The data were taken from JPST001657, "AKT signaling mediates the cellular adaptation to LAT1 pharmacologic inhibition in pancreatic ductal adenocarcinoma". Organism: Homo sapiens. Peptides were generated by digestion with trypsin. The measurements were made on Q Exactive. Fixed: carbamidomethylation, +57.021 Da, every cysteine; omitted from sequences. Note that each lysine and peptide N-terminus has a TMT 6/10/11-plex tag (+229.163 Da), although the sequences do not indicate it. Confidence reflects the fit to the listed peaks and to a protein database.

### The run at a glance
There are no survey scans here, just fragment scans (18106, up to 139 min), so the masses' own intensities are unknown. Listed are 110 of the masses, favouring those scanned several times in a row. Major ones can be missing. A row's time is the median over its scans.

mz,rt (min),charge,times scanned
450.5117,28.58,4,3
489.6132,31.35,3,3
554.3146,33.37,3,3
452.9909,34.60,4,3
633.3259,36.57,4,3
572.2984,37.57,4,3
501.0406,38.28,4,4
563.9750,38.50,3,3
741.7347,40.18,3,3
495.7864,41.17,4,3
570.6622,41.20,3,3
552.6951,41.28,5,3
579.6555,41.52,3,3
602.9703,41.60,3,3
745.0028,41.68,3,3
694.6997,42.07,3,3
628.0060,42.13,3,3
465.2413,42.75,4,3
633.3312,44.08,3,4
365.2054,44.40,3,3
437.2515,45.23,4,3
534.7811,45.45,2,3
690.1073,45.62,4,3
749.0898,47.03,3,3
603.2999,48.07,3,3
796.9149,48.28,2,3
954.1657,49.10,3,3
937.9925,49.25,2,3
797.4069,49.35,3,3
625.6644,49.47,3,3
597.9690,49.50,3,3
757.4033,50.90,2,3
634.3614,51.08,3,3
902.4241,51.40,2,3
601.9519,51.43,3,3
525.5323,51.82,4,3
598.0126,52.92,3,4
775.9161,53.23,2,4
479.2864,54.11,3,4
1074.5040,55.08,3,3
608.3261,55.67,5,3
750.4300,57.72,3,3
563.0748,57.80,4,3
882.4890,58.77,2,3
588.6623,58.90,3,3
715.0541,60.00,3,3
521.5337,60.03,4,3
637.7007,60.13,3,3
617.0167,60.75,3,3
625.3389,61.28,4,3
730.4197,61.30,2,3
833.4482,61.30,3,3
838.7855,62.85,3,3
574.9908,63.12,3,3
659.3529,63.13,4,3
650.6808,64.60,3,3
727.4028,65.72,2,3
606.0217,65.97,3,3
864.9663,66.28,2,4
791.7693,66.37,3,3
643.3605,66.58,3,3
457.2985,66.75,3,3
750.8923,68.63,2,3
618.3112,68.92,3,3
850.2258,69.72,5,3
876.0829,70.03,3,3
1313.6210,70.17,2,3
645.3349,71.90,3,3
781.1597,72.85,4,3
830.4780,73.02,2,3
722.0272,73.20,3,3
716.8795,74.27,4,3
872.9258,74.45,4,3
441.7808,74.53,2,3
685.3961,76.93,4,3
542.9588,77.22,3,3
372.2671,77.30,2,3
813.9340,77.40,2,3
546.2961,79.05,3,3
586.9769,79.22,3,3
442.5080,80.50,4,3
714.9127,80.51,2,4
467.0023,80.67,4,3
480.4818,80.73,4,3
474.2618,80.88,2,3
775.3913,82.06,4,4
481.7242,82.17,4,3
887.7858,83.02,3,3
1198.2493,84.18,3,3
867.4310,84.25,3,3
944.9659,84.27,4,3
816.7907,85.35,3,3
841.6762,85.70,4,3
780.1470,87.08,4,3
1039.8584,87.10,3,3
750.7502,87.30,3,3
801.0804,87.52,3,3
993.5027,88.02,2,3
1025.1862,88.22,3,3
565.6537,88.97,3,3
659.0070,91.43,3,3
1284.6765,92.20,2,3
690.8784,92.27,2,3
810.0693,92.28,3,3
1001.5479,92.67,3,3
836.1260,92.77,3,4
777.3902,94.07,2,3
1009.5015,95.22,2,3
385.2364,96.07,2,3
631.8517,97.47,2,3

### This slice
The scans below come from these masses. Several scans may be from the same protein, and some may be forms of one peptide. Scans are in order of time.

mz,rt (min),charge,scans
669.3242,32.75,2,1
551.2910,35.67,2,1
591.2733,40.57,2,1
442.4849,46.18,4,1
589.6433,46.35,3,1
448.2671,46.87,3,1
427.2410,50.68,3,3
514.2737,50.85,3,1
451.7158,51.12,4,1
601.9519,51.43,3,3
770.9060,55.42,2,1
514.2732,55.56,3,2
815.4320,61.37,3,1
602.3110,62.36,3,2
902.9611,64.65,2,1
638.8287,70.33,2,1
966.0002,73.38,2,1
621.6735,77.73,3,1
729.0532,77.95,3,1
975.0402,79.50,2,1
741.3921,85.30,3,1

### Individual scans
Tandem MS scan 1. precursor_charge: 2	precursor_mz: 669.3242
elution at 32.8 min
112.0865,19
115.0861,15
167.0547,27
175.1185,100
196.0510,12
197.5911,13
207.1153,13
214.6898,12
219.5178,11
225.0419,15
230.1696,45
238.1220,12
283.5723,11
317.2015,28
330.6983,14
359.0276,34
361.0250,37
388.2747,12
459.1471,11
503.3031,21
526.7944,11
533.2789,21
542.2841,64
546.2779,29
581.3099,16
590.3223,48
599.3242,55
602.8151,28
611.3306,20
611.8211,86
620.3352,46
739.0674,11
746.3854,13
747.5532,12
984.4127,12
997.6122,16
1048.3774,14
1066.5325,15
Peak labels: 175.1185 is y1, 317.2015 is b1, 503.3031 is b3, 746.3854 is b6-H3PO4, 533.2789 is b8-H3PO4(2+), 388.2747 is a2, 620.3352 is prec-H3PO4(2+), 112.0865 is imm(R-NH3), 230.1696 is intact tag
Match: SVSSSS[+79.9663]YRR
Match probability: 40%
Next best: SVSSS[+79.9663]SYRR, probability 30%; SVSS[+79.9663]SSYRR, probability 20%; SVSSSSY[+79.9663]RR, probability 5%
The doubt is over which residue is modified.
From: Vimentin (VIM, P08670)

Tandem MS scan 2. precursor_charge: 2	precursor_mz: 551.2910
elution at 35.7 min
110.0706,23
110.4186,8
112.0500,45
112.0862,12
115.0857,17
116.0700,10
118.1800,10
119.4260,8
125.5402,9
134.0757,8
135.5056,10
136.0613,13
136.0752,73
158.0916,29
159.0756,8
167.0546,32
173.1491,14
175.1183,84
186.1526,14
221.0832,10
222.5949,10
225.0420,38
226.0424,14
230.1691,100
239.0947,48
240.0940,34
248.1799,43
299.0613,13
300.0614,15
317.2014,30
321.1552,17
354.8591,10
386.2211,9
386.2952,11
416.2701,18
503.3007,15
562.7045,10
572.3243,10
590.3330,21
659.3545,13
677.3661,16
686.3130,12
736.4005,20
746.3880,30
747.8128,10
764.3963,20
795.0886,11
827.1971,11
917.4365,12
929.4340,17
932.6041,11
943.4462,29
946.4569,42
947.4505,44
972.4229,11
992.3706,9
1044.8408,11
Peak labels: 175.1183 is y1, 686.3130 is y6, 317.2014 is b1, 416.2701 is b2, 503.3007 is b3, 590.3330 is b4, 677.3661 is b5, 764.3963 is b6, 158.0916 is y1-NH3, 321.1552 is y2-NH3, 572.3243 is b4-H2O, 659.3545 is b5-H2O, 746.3880 is b6-H2O, 736.4005 is a6, 112.0862 is imm(R-NH3), 136.0752 is imm(Y), 230.1691 is intact tag
Match: SVSSSSYR
Match probability: 99%
From: Vimentin (VIM, P08670)

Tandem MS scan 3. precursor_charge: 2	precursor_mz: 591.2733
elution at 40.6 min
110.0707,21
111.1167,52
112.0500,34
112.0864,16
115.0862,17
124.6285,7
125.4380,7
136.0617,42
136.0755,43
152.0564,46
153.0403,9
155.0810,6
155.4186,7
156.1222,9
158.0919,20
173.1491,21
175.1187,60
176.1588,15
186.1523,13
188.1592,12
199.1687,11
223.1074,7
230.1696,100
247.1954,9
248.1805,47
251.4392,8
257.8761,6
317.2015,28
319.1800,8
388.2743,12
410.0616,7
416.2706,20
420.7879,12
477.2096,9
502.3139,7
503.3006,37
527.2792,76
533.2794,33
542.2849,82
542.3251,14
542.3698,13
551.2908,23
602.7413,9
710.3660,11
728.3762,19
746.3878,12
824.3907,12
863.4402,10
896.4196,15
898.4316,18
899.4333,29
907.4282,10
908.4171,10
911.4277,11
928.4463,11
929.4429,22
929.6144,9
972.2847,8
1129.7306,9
Peak labels: 175.1187 is y1, 317.2015 is b1, 416.2706 is b2, 503.3006 is b3, 158.0919 is y1-NH3, 746.3878 is b6-H3PO4, 388.2743 is a2, 542.2849 is prec-H3PO4(2+), 112.0864 is imm(R-NH3), 136.0755 is imm(Y), 230.1696 is intact tag
Match: SVSSS[+79.9663]SYR
Match probability: 35%
Next best: SVSSSS[+79.9663]YR, probability 30%; SVSS[+79.9663]SSYR, probability 20%; SVSSSSY[+79.9663]R, probability 5%
The doubt is over which residue is modified.
From: Vimentin (VIM, P08670)

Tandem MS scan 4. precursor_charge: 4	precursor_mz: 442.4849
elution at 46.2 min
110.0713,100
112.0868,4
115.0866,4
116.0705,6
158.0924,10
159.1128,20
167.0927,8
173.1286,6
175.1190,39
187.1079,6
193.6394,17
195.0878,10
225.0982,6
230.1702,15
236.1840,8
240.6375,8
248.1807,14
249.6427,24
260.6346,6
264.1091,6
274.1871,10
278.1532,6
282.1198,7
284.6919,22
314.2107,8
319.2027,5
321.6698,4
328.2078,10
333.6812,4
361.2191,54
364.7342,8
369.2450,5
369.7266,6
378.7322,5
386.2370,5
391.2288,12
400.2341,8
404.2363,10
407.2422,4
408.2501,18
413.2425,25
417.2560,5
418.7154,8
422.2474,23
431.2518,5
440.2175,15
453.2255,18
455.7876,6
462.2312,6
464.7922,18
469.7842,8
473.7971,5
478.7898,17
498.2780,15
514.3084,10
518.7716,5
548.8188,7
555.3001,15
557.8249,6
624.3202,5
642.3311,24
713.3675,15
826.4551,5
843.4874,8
Peak labels: 175.1190 is y1, 274.1871 is y2, 361.2191 is y3, 498.2780 is y4, 249.6427 is y4(2+), 555.3001 is y5, 278.1532 is y5(2+), 642.3311 is y6, 321.6698 is y6(2+), 713.3675 is y7, 826.4551 is y8, 193.6394 is b1(2+), 333.6812 is b3(2+), 158.0924 is y1-NH3, 240.6375 is y4-H2O(2+), 624.3202 is y6-H2O, 284.6919 is b3-H3PO4(2+), 328.2078 is b4-H3PO4(2+), 378.7322 is b5-H3PO4(2+), 418.7154 is b5-H2O(2+), 843.4874 is b6-H3PO4, 422.2474 is b6-H3PO4(2+), 462.2312 is b6-H2O(2+), 478.7898 is b7-H3PO4(2+), 518.7716 is b7-H2O(2+), 514.3084 is b8-H3PO4(2+), 557.8249 is b9-H3PO4(2+), 159.1128 is int. SV-CO, 167.0927 is int. GH-CO, 187.1079 is int. SV, 195.0878 is int. GH, 225.0982 is int. HS, 264.1091 is int. SGH-H2O, 282.1198 is int. SGH, 110.0713 is imm(H), 112.0868 is imm(R-NH3), 230.1702 is intact tag
Match: RLS[+79.9663]STSLASGHSVR
Match probability: 95%
From: Serine/threonine-protein kinase D2 (PRKD2, Q9BZL6)

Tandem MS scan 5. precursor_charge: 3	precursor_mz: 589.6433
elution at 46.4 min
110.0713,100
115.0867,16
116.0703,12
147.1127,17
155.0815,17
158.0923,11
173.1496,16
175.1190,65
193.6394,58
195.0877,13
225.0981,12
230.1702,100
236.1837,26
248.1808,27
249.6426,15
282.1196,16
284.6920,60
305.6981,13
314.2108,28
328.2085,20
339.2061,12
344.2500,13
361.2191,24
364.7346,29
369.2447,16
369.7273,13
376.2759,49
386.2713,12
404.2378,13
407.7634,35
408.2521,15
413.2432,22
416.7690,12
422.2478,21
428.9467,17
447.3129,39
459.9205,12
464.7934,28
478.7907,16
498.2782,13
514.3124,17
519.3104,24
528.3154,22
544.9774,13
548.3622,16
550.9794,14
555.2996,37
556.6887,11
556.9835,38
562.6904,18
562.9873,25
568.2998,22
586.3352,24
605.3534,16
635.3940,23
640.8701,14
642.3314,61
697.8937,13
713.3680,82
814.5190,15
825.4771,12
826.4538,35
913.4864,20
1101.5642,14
The same neutral mass as scan 4, at another charge and at about the same time. Recurring here: that scan's y1, y3, y4, y4(2+), y5, y6, y7 and y8.
Peak labels: 175.1190 is y1, 361.2191 is y3, 498.2782 is y4, 249.6426 is y4(2+), 555.2996 is y5, 642.3314 is y6, 713.3680 is y7, 826.4538 is y8, 913.4864 is y9, 1101.5642 is y11, 386.2713 is b1, 193.6394 is b1(2+), 158.0923 is y1-NH3, 284.6920 is b3-H3PO4(2+), 328.2085 is b4-H3PO4(2+), 422.2478 is b6-H3PO4(2+), 478.7907 is b7-H3PO4(2+), 514.3124 is b8-H3PO4(2+), 586.3352 is b10-H3PO4(2+), 556.9835 is prec-H3PO4(3+), 195.0877 is int. GH, 225.0981 is int. HS, 282.1196 is int. SGH, 110.0713 is imm(H), 230.1702 is intact tag
Match: RLS[+79.9663]STSLASGHSVR
Match probability: 99%
From: Serine/threonine-protein kinase D2 (PRKD2, Q9BZL6)

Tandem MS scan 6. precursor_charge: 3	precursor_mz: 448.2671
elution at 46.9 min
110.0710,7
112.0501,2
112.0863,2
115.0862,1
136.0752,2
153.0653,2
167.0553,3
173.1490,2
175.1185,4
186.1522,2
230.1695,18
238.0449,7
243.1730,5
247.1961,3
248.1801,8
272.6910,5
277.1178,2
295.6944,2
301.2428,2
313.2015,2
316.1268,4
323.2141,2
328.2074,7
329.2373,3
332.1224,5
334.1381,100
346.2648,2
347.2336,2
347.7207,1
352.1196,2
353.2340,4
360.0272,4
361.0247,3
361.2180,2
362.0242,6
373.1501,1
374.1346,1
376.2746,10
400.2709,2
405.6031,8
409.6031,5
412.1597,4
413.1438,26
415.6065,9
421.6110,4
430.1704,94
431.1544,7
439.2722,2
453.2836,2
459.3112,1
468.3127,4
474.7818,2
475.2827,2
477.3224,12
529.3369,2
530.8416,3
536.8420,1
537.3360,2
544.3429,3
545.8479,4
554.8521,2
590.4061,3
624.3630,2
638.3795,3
Peak labels: 376.2746 is y1, 477.3224 is y2, 590.4061 is y3, 329.2373 is b1, 243.1730 is b2(2+), 459.3112 is y2-H2O, 468.3127 is b2-NH3, 328.2074 is b4-H3PO4(2+), 301.2428 is a1, 415.6065 is prec-H3PO4(3+), 112.0863 is imm(R-NH3), 230.1695 is intact tag
Match: VRST[+79.9663]LTK
Match probability: 55%
Next best: VRS[+79.9663]TLTK, probability 35%
The doubt is over which residue is modified.
From: Rac GTPase-activating protein 1 (RACGAP1, Q9H0H5)

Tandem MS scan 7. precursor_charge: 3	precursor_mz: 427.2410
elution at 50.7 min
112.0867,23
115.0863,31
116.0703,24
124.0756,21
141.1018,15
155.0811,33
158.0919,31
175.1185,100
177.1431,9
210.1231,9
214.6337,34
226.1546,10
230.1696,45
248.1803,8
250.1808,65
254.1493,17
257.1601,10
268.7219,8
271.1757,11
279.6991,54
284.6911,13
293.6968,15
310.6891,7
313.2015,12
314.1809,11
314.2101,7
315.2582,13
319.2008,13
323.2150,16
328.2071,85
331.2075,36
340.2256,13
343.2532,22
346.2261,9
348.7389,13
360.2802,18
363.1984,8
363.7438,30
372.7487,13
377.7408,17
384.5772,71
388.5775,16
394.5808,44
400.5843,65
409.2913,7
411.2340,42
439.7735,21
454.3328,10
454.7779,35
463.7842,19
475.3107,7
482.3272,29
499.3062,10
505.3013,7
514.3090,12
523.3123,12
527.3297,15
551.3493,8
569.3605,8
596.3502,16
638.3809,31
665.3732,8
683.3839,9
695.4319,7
Peak labels: 175.1185 is y1, 331.2075 is y3, 214.6337 is y4(2+), 527.3297 is y5, 343.2532 is b1, 250.1808 is b2(2+), 293.6968 is b3(2+), 158.0919 is y1-NH3, 257.1601 is y2-NH3, 314.1809 is y3-NH3, 411.2340 is y4-NH3, 596.3502 is y6-H3PO4, 683.3839 is y7-H3PO4, 482.3272 is b2-NH3, 569.3605 is b3-NH3, 284.6911 is b3-H2O(2+), 328.2071 is b4-H3PO4(2+), 377.7408 is b5-H3PO4(2+), 454.7779 is b7-H3PO4(2+), 315.2582 is a1, 394.5808 is prec-H3PO4(3+), 155.0811 is int. PG, 254.1493 is int. VPG, 112.0867 is imm(R-NH3), 230.1696 is intact tag
Match: LRSS[+79.9663]VPGVR
Match probability: 85%
Next best: LRS[+79.9663]SVPGVR, probability 10%
The doubt is over which residue is modified.
From: Vimentin (VIM, P08670)

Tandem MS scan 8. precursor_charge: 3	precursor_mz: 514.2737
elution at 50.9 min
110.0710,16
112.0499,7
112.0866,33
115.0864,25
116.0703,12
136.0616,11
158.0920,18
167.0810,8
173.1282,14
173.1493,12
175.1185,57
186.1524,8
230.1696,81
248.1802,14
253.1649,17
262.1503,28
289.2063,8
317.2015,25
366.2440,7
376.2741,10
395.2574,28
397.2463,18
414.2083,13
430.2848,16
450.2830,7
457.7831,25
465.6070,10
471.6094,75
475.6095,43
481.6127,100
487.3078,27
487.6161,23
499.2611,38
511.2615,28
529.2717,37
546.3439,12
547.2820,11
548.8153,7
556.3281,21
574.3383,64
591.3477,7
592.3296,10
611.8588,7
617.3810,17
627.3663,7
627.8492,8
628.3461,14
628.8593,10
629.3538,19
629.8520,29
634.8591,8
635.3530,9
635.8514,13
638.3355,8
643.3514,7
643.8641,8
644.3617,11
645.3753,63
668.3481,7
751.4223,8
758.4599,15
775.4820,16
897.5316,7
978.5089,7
Peak labels: 175.1185 is y1, 262.1503 is y2, 317.2015 is b1, 430.2848 is b2, 487.3078 is b3, 574.3383 is b4, 645.3753 is b5, 758.4599 is b6, 457.7831 is b7(2+), 158.0920 is y1-NH3, 529.2717 is y5-H3PO4, 556.3281 is b4-H2O, 627.3663 is b5-H2O, 897.5316 is b7-NH3, 591.3477 is b10-H3PO4(2+), 634.8591 is b11-H3PO4(2+), 289.2063 is a1, 546.3439 is a4, 617.3810 is a5, 481.6127 is prec-H3PO4(3+), 112.0866 is imm(R-NH3), 230.1696 is intact tag
Match: SLGSALRPST[+79.9663]SR
Match probability: 55%
Next best: SLGSALRPS[+79.9663]TSR, probability 40%
The doubt is over which residue is modified.
From: Vimentin (VIM, P08670)

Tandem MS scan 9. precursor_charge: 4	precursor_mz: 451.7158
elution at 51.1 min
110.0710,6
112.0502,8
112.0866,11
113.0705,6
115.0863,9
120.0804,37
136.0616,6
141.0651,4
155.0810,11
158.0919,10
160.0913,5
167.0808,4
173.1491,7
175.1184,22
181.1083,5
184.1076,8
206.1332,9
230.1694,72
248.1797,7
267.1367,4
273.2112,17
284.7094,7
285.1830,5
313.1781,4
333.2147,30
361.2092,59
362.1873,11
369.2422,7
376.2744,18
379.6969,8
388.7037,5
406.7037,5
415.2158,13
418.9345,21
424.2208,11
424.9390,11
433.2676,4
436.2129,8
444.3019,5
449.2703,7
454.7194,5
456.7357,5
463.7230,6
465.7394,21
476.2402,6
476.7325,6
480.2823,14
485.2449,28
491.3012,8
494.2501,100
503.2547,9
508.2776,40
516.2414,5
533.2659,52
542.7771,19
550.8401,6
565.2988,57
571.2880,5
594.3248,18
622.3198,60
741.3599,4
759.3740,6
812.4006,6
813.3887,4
Peak labels: 175.1184 is y1, 436.2129 is y4, 533.2659 is y5, 267.1367 is y5(2+), 388.7037 is y7(2+), 424.2208 is y8(2+), 361.2092 is b1, 508.2776 is b2, 565.2988 is b3, 622.3198 is b4, 158.0919 is y1-NH3, 516.2414 is y5-NH3, 759.3740 is y7-NH3, 379.6969 is y7-H2O(2+), 415.2158 is y8-H2O(2+), 465.7394 is y9-H3PO4(2+), 494.2501 is y10-H3PO4(2+), 542.7771 is y11-H3PO4(2+), 571.2880 is y12-H3PO4(2+), 333.2147 is a1, 480.2823 is a2, 594.3248 is a4, 155.0810 is int. GP, 112.0866 is imm(R-NH3), 120.0804 is imm(F), 230.1694 is intact tag
Match: MFGGPGT[+79.9663]ASRPSSSR
Match probability: 65%
Next best: MFGGPGTAS[+79.9663]RPSSSR, probability 35%
The doubt is over which residue is modified.
From: Vimentin (VIM, P08670)

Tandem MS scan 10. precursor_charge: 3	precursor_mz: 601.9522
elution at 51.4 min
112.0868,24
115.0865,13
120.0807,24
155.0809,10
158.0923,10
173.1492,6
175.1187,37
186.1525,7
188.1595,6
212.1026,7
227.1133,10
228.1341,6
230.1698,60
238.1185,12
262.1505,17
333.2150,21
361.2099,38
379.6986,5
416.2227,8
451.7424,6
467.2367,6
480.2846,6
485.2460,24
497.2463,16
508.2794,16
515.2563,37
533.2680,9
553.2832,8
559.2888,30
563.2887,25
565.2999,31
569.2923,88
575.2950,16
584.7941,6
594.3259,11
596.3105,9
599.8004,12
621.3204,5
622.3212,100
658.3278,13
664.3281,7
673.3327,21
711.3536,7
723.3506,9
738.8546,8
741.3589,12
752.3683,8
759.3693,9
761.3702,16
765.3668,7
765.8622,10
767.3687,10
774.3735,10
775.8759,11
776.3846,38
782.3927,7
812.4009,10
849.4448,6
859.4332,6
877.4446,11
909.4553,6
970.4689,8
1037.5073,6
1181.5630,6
Peak labels: 175.1187 is y1, 262.1505 is y2, 361.2099 is b1, 508.2794 is b2, 565.2999 is b3, 622.3212 is b4, 877.4446 is b7, 596.3105 is b10(2+), 158.0923 is y1-NH3, 515.2563 is y5-H3PO4, 379.6986 is y7-H3PO4(2+), 599.8004 is y13-H3PO4(2+), 673.3327 is y14-H3PO4(2+), 859.4332 is b7-H2O, 333.2150 is a1, 480.2846 is a2, 594.3259 is a4, 849.4448 is a7, 569.2923 is prec-H3PO4(3+), 155.0809 is int. GP, 212.1026 is int. GGP, 416.2227 is int. TASR, 112.0868 is imm(R-NH3), 120.0807 is imm(F), 230.1698 is intact tag
Match: MFGGPGTASRPSS[+79.9663]SR
Match probability: 50%
Next best: MFGGPGTASRPS[+79.9663]SSR, probability 30%; MFGGPGTAS[+79.9663]RPSSSR, probability 10%; MFGGPGTASRPSSS[+79.9663]R, probability 5%
The doubt is over which residue is modified.
From: Vimentin (VIM, P08670)

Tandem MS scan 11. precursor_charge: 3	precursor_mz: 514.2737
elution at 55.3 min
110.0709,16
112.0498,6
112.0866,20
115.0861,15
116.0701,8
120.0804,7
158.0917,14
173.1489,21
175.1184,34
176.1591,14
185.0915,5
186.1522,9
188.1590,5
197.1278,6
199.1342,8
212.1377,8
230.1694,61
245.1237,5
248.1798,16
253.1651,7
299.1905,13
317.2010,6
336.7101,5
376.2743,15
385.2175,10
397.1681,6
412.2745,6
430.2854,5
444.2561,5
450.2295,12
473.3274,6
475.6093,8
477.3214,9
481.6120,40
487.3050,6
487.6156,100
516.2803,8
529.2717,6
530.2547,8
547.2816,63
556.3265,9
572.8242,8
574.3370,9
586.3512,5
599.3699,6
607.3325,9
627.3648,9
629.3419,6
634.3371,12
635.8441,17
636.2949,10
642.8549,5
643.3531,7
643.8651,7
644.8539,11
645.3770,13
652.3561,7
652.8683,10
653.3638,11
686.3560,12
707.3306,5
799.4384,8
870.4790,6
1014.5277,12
Peak labels: 175.1184 is y1, 450.2295 is y4, 547.2816 is y5, 444.2561 is y8(2+), 516.2803 is y10(2+), 572.8242 is y11(2+), 397.1681 is b1, 158.0917 is y1-NH3, 245.1237 is y2-NH3, 529.2717 is y5-H2O, 530.2547 is y5-NH3, 686.3560 is y6-NH3, 799.4384 is y7-NH3, 870.4790 is y8-NH3, 1014.5277 is y10-NH3, 412.2745 is b2-H3PO4, 556.3265 is b4-H3PO4, 636.2949 is b4-H2O, 627.3648 is b5-H3PO4, 707.3306 is b5-H2O, 481.6120 is prec-H3PO4(3+), 112.0866 is imm(R-NH3), 230.1694 is intact tag
Match: S[+79.9663]LGSALRPSTSR
Match probability: 90%
Next best: SLGS[+79.9663]ALRPSTSR, probability 5%
The doubt is over which residue is modified.
From: Vimentin (VIM, P08670)

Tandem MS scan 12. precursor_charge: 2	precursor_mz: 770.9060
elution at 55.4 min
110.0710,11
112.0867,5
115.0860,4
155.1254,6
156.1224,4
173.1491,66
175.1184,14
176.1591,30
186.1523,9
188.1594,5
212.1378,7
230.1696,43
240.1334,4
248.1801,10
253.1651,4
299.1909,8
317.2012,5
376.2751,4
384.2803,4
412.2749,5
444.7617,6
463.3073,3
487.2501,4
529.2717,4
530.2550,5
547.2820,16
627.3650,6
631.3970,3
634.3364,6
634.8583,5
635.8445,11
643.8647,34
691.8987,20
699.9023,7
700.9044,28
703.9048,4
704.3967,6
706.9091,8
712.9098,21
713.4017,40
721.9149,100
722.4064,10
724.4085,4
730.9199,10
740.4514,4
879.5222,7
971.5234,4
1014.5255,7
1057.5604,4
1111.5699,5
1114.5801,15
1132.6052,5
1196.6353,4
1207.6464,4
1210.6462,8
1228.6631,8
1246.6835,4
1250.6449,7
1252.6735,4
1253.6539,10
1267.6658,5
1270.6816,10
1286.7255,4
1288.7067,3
Peak labels: 175.1184 is y1, 547.2820 is y5, 529.2717 is y5-H2O, 530.2550 is y5-NH3, 1014.5255 is y10-NH3, 412.2749 is b2-H3PO4, 627.3650 is b5-H3PO4, 740.4514 is b6-H3PO4, 634.8583 is b11-H3PO4(2+), 721.9149 is prec-H3PO4(2+), 112.0867 is imm(R-NH3), 230.1696 is intact tag
Match: S[+79.9663]LGSALRPSTSR
Match probability: 60%
Next best: SLGS[+79.9663]ALRPSTSR, probability 10%
The doubt is over which residue is modified.
From: Vimentin (VIM, P08670), if the peptide is right

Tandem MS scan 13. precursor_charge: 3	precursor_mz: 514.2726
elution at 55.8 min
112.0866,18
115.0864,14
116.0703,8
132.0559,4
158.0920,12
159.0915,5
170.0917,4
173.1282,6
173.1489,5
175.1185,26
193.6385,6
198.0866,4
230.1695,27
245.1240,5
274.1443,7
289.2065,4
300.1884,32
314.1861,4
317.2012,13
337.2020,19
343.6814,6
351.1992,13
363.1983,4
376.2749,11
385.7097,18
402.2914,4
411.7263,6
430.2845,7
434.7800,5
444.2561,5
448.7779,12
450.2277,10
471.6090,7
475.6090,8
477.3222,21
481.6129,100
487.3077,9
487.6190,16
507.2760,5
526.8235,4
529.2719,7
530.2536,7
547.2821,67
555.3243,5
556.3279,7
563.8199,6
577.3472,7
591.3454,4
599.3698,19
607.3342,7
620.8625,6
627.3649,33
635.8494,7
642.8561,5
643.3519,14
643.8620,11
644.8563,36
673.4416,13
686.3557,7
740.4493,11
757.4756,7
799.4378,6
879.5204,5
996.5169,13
Same precursor as scan 11. A modification may sit on another residue here, which would move the fragments between the two sites. Shared peaks include that scan's y1, y4, y5 and y8(2+).
Peak labels: 175.1185 is y1, 363.1983 is y3, 450.2277 is y4, 547.2821 is y5, 274.1443 is y5(2+), 444.2561 is y8(2+), 317.2012 is b1, 430.2845 is b2, 487.3077 is b3, 158.0920 is y1-NH3, 245.1240 is y2-NH3, 529.2719 is y5-H2O, 530.2536 is y5-NH3, 686.3557 is y6-NH3, 343.6814 is y6-NH3(2+), 799.4378 is y7-NH3, 507.2760 is y10-H3PO4(2+), 563.8199 is y11-H3PO4(2+), 556.3279 is b4-H3PO4, 627.3649 is b5-H3PO4, 740.4493 is b6-H3PO4, 448.7779 is b7-H3PO4(2+), 591.3454 is b10-H3PO4(2+), 289.2065 is a1, 402.2914 is a2, 481.6129 is prec-H3PO4(3+), 112.0866 is imm(R-NH3), 230.1695 is intact tag
Match: SLGS[+79.9663]ALRPSTSR
Match probability: 99%
From: Vimentin (VIM, P08670)

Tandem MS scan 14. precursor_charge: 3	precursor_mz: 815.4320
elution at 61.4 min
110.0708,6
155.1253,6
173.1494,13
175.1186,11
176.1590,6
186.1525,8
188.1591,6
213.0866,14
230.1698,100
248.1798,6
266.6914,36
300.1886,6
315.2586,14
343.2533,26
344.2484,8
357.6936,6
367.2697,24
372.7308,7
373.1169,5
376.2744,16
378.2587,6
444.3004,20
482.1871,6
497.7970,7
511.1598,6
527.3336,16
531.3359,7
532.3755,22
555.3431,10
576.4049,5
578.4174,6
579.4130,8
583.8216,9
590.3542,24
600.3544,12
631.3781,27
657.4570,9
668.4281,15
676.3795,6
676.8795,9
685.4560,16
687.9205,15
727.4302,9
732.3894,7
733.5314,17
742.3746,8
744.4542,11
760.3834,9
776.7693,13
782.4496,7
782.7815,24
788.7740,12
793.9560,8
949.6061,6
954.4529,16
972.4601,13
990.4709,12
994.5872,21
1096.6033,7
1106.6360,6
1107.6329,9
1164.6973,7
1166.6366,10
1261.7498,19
Peak labels: 376.2744 is y1, 733.5314 is y2, 367.2697 is y2(2+), 949.6061 is y4, 1164.6973 is y6, 1261.7498 is y7, 631.3781 is y7(2+), 687.9205 is y8(2+), 793.9560 is y10(2+), 343.2533 is b1, 444.3004 is b2, 531.3359 is b3, 600.3544 is b4-H3PO4, 760.3834 is b5-H3PO4, 972.4601 is b7-H3PO4, 315.2586 is a1, 373.1169 is int. CPD, 230.1698 is intact tag
Match: LTSS[+79.9663]CPDLPSQTDKK
Match probability: 90%
Next best: LTS[+79.9663]SCPDLPSQTDKK, probability 5%
The doubt is over which residue is modified.
From: Syntaxin-17 (STX17, P56962)

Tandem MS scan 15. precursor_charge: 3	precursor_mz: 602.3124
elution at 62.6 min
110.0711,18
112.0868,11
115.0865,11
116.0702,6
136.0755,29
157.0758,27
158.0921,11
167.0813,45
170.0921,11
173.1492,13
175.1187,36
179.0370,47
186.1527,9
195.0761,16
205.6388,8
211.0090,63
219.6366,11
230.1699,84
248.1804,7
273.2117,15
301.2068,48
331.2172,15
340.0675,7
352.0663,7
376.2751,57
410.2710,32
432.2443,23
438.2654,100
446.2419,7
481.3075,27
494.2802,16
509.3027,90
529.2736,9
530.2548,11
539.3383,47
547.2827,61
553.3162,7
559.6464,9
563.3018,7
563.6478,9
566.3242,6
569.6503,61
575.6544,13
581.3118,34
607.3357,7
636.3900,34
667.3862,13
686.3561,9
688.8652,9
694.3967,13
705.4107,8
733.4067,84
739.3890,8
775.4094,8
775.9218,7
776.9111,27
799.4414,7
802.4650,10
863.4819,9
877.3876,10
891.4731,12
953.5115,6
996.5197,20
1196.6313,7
Compared with scan 13, the neutral mass is about 264.12 Da heavier. Shared peaks include that scan's y1 and y5. Moved by the same mass: that scan's b1 to 581.3118 (b3 here), b2 to 694.3967 (b4 here).
Peak labels: 175.1187 is y1, 547.2827 is y5, 331.2172 is b1, 494.2802 is b2, 581.3118 is b3, 694.3967 is b4, 158.0921 is y1-NH3, 529.2736 is y5-H2O, 530.2548 is y5-NH3, 686.3561 is y6-NH3, 799.4414 is y7-NH3, 607.3357 is y12-H3PO4(2+), 688.8652 is y13-H3PO4(2+), 563.3018 is b3-H2O, 733.4067 is b5-H2O, 891.4731 is b7-H3PO4, 553.3162 is a3, 569.6503 is prec-H3PO4(3+), 112.0868 is imm(R-NH3), 136.0755 is imm(Y), 230.1699 is intact tag
Match: TYSLGS[+79.9663]ALRPSTSR
Match probability: 98%
From: Vimentin (VIM, P08670)

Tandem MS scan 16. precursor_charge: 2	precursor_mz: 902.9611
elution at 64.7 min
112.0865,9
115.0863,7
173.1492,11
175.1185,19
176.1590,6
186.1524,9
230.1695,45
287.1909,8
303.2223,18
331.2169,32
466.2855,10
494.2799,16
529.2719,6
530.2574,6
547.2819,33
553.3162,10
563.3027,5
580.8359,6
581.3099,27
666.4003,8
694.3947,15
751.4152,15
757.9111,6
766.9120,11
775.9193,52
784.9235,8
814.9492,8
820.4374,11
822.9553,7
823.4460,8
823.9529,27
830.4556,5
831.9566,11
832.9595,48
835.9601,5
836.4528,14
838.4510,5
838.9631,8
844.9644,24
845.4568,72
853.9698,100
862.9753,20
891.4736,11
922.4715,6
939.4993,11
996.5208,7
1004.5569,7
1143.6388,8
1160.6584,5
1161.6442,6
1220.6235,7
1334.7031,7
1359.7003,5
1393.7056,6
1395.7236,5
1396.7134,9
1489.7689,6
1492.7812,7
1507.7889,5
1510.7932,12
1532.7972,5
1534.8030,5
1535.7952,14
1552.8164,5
Same neutral mass as scan 15, at another charge, but 2 min later. Shared peaks include scan 15's b1, b2, b3, b4, y1 and y5.
Peak labels: 175.1185 is y1, 547.2819 is y5, 331.2169 is b1, 494.2799 is b2, 581.3099 is b3, 694.3947 is b4, 751.4152 is b5, 529.2719 is y5-H2O, 530.2574 is y5-NH3, 563.3027 is b3-H2O, 820.4374 is b6-H3PO4, 891.4736 is b7-H3PO4, 1004.5569 is b8-H3PO4, 1160.6584 is b9-H3PO4, 580.8359 is b9-H3PO4(2+), 766.9120 is b13-H3PO4(2+), 303.2223 is a1, 466.2855 is a2, 553.3162 is a3, 666.4003 is a4, 853.9698 is prec-H3PO4(2+), 112.0865 is imm(R-NH3), 230.1695 is intact tag
Match: TYSLGS[+79.9663]ALRPSTSR
Match probability: 80%
Next best: TYSLGSALRPSTS[+79.9663]R, probability 10%
The doubt is over which residue is modified.
From: Vimentin (VIM, P08670)

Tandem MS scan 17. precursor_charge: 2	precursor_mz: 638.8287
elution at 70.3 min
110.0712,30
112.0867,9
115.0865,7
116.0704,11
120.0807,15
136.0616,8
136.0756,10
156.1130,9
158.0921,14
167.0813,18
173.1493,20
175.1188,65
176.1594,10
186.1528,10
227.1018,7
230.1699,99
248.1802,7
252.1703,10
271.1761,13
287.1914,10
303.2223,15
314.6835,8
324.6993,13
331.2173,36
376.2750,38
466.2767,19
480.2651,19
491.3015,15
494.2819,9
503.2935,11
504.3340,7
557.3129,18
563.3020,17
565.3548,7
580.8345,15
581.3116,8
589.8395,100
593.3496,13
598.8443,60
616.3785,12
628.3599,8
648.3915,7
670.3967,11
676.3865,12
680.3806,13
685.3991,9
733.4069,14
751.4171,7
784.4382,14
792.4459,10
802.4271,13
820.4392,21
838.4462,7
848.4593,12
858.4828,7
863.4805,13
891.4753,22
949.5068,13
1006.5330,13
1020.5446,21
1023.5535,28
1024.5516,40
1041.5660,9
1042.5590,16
Relative to scan 15, the neutral mass is about 528.27 Da lighter. Recurring here: that scan's b1, b2 and y1.
Peak labels: 175.1188 is y1, 503.2935 is y5, 616.3785 is y6, 331.2173 is b1, 494.2819 is b2, 158.0921 is y1-NH3, 271.1761 is y2-NH3, 685.3991 is y7-H3PO4, 848.4593 is y8-H3PO4, 563.3020 is b3-H3PO4, 676.3865 is b4-H3PO4, 733.4069 is b5-H3PO4, 820.4392 is b6-H3PO4, 891.4753 is b7-H3PO4, 303.2223 is a1, 589.8395 is prec-H3PO4(2+), 112.0867 is imm(R-NH3), 136.0756 is imm(Y), 230.1699 is intact tag
Match: TYS[+79.9663]LGSALR
Match probability: 95%
From: Vimentin (VIM, P08670)

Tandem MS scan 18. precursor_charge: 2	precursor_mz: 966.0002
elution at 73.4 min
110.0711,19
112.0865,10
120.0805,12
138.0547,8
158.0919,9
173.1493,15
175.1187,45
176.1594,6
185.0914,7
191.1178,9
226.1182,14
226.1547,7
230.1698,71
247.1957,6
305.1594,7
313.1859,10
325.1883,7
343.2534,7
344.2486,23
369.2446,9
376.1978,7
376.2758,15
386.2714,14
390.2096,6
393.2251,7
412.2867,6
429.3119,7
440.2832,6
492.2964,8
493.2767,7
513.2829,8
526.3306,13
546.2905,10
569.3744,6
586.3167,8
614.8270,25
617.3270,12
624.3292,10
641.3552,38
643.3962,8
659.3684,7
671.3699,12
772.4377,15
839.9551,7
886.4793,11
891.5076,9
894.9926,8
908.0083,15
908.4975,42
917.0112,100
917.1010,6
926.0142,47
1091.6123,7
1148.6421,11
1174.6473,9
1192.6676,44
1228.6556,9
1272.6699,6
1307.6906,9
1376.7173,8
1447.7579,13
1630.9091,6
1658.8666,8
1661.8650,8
Peak labels: 175.1187 is y1, 393.2251 is y3, 492.2964 is y4, 891.5076 is y8, 1091.6123 is y10, 1192.6676 is y11, 1307.6906 is y12, 386.2714 is b1, 158.0919 is y1-NH3, 305.1594 is y2-NH3, 376.1978 is y3-NH3, 1174.6473 is y11-H2O, 1376.7173 is y13-H3PO4, 1447.7579 is y14-H3PO4, 440.2832 is b2-NH3, 526.3306 is b3-H3PO4, 641.3552 is b4-H3PO4, 586.3167 is b9-H3PO4(2+), 1228.6556 is b10-H3PO4, 614.8270 is b10-H3PO4(2+), 671.3699 is b11-H3PO4(2+), 429.3119 is a2, 917.0112 is prec-H3PO4(2+), 112.0865 is imm(R-NH3), 120.0805 is imm(F), 230.1698 is intact tag
Match: RAS[+79.9663]DTSLTQGIVAFR
Match probability: 99%
From: Serine/threonine-protein kinase SIK2 (SIK2, Q9H0K1)

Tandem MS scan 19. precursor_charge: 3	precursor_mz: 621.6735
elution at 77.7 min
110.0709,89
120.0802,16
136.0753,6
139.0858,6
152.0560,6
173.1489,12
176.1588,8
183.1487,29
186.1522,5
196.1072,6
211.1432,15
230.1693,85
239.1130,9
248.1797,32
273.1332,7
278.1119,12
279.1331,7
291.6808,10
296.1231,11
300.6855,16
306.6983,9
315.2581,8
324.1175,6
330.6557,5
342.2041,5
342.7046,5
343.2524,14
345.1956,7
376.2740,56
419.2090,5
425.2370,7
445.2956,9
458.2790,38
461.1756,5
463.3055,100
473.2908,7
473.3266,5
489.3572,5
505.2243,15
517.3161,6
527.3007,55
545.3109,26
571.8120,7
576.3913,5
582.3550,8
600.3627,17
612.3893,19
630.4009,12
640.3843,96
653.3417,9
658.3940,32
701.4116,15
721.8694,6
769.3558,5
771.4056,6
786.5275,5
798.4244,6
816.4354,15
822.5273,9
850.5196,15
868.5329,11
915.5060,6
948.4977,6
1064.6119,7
Peak labels: 376.2740 is y1, 463.3055 is y2, 600.3627 is y3, 300.6855 is y3(2+), 701.4116 is y4, 816.4354 is y5, 915.5060 is y6, 343.2524 is b1, 458.2790 is b2, 948.4977 is b6, 445.2956 is y2-H2O, 582.3550 is y3-H2O, 291.6808 is y3-H2O(2+), 342.2041 is y4-H2O(2+), 798.4244 is y5-H2O, 527.3007 is b3-H3PO4, 640.3843 is b4-H3PO4, 850.5196 is b6-H3PO4, 1064.6119 is b8-H3PO4, 315.2581 is a1, 183.1487 is int. LP-CO, 211.1432 is int. LP, 239.1130 is int. TH, 425.2370 is int. PLVD, 110.0709 is imm(H), 230.1693 is intact tag
Match: LDS[+79.9663]LPLVDTHSK
Match probability: 99%
From: Vimentin (VIM, P08670)

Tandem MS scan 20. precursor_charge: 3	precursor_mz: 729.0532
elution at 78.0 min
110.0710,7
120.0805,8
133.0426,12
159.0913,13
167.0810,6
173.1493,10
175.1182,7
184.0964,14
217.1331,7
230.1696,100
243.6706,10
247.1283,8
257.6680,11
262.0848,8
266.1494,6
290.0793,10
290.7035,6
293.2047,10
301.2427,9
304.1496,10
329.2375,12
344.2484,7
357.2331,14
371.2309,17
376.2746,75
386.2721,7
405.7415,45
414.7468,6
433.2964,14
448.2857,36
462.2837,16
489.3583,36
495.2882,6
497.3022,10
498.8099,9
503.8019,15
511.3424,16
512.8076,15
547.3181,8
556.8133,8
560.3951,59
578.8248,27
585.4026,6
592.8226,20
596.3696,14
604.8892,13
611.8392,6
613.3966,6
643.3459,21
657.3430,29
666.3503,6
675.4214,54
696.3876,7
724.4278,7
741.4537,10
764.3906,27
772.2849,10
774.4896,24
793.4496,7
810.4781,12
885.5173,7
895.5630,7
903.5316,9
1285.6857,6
Peak labels: 376.2746 is y1, 489.3583 is y2, 560.3951 is y3, 675.4214 is y4, 774.4896 is y5, 903.5316 is y6, 386.2721 is b1, 257.6680 is b2(2+), 613.3966 is b3, 741.4537 is b4, 371.2309 is b4(2+), 885.5173 is y6-H2O, 497.3022 is b2-NH3, 596.3696 is b3-NH3, 724.4278 is b4-NH3, 810.4781 is b5-H3PO4, 405.7415 is b5-H3PO4(2+), 462.2837 is b6-H3PO4(2+), 512.8076 is b7-H3PO4(2+), 592.8226 is b8-H3PO4(2+), 657.3430 is b9-H3PO4(2+), 764.3906 is b11-H3PO4(2+), 585.4026 is a3, 696.3876 is prec-H3PO4(3+), 262.0848 is int. TC, 290.0793 is int. CE, 133.0426 is imm(C(cam)), 230.1696 is intact tag
Match: RQVQS[+79.9663]LTCEVDALK
Match probability: 98%
From: Vimentin (VIM, P08670)

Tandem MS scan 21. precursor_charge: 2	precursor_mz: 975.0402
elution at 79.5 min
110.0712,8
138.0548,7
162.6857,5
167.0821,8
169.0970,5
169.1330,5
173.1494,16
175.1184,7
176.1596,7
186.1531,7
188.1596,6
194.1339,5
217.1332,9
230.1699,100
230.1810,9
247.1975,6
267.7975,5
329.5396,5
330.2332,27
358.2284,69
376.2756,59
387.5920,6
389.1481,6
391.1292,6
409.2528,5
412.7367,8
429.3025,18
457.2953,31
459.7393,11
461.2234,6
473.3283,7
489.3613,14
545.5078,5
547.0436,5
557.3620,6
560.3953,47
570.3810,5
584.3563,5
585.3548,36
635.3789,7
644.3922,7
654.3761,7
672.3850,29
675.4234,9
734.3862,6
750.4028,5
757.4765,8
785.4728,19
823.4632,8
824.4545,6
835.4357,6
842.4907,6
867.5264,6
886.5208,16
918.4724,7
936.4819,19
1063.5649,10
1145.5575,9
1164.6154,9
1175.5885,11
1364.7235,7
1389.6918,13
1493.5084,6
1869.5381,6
Compared with scan 20, this peptide measures about 236.07 Da lighter. Recurring here: that scan's y1, y2, y3 and y4.
Peak labels: 376.2756 is y1, 489.3613 is y2, 560.3953 is y3, 675.4234 is y4, 1063.5649 is y7, 1164.6154 is y8, 1364.7235 is y10, 358.2284 is b1, 457.2953 is b2, 585.3548 is b3, 672.3850 is b4, 785.4728 is b5, 886.5208 is b6, 1175.5885 is b8, 1389.6918 is b10, 757.4765 is y5-NH3, 654.3761 is b4-H2O, 330.2332 is a1, 429.3025 is a2, 557.3620 is a3, 644.3922 is a4, 389.1481 is int. CEV, 391.1292 is int. TCE, 230.1699 is intact tag
Match: QVQSLTCEVDALK
Match probability: 99%
From: Vimentin (VIM, P08670)

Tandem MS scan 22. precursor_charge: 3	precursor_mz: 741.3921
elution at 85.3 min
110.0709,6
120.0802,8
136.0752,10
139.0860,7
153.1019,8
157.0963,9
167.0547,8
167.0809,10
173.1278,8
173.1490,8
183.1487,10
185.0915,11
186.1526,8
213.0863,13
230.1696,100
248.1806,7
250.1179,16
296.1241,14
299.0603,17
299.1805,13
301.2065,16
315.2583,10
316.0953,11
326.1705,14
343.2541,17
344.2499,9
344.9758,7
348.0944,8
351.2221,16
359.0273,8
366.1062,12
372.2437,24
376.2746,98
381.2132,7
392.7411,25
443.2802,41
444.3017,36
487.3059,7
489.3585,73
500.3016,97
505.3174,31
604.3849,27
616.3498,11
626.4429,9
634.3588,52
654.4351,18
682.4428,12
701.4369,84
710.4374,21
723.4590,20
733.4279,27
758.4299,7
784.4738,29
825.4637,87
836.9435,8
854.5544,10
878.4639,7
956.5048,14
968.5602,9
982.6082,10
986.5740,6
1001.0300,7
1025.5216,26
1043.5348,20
Peak labels: 376.2746 is y1, 489.3585 is y2, 604.3849 is y3, 701.4369 is y4, 351.2221 is y4(2+), 301.2065 is b1, 372.2437 is b2, 443.2802 is b3, 500.3016 is b4, 710.4374 is b6, 825.4637 is b7, 956.5048 is b8, 1043.5348 is b9, 784.4738 is y5-H3PO4, 392.7411 is y5-H3PO4(2+), 968.5602 is y7-H3PO4, 1025.5216 is b9-H2O, 344.2499 is a2, 682.4428 is a6, 157.0963 is int. PS-CO, 167.0809 is int. PS-H2O, 185.0915 is int. PS, 213.0863 is int. PD, 326.1705 is int. PLD, 348.0944 is int. PST[+79.9663]-H2O, 366.1062 is int. PST[+79.9663], 230.1696 is intact tag
Match: AAAGPLDMSLPST[+79.9663]PDIK
Match probability: 95%
From: Cyclic AMP-dependent transcription factor ATF-7 (ATF7, P17544)

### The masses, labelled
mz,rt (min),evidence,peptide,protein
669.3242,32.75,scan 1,SVSSSS[+79.9663]YRR (site uncertain),VIM
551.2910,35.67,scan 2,SVSSSSYR,VIM
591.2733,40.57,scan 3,SVSSS[+79.9663]SYR (site uncertain),VIM
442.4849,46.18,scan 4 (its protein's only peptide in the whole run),RLS[+79.9663]STSLASGHSVR,PRKD2 (rests on one peptide)
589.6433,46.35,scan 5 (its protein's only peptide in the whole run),RLS[+79.9663]STSLASGHSVR,PRKD2 (rests on one peptide)
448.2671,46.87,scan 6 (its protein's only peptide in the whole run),VRST[+79.9663]LTK (site uncertain),RACGAP1 (rests on one peptide)
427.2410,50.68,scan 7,LRSS[+79.9663]VPGVR (site uncertain),VIM
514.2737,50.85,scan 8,SLGSALRPST[+79.9663]SR (site uncertain),VIM
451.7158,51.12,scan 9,MFGGPGT[+79.9663]ASRPSSSR (site uncertain),VIM
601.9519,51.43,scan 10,MFGGPGTASRPSS[+79.9663]SR (site uncertain),VIM
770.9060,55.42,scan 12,S[+79.9663]LGSALRPSTSR (uncertain),"VIM, if the peptide is right"
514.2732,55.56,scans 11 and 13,SLGS[+79.9663]ALRPSTSR,VIM
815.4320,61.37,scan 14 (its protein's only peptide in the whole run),LTSS[+79.9663]CPDLPSQTDKK (site uncertain),STX17 (rests on one peptide)
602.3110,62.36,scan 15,TYSLGS[+79.9663]ALRPSTSR,VIM
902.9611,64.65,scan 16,TYSLGS[+79.9663]ALRPSTSR (site uncertain),VIM
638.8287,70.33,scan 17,TYS[+79.9663]LGSALR,VIM
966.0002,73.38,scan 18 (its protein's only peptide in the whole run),RAS[+79.9663]DTSLTQGIVAFR,SIK2 (rests on one peptide)
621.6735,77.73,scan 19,LDS[+79.9663]LPLVDTHSK,VIM
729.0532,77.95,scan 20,RQVQS[+79.9663]LTCEVDALK,VIM
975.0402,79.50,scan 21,QVQSLTCEVDALK,VIM
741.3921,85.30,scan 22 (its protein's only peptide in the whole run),AAAGPLDMSLPST[+79.9663]PDIK,ATF7 (rests on one peptide)

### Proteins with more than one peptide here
- Scans 1, 2, 3, 7, 8, 9, 10, 11, 13, 15, 16, 17, 19, 20 and 21: 10 peptides of Vimentin (VIM, P08670). These scans cover residues 5-28, 37-50, 70-78, 321-334 and 428-439 of its 466 residues. Scan 12 may belong here too.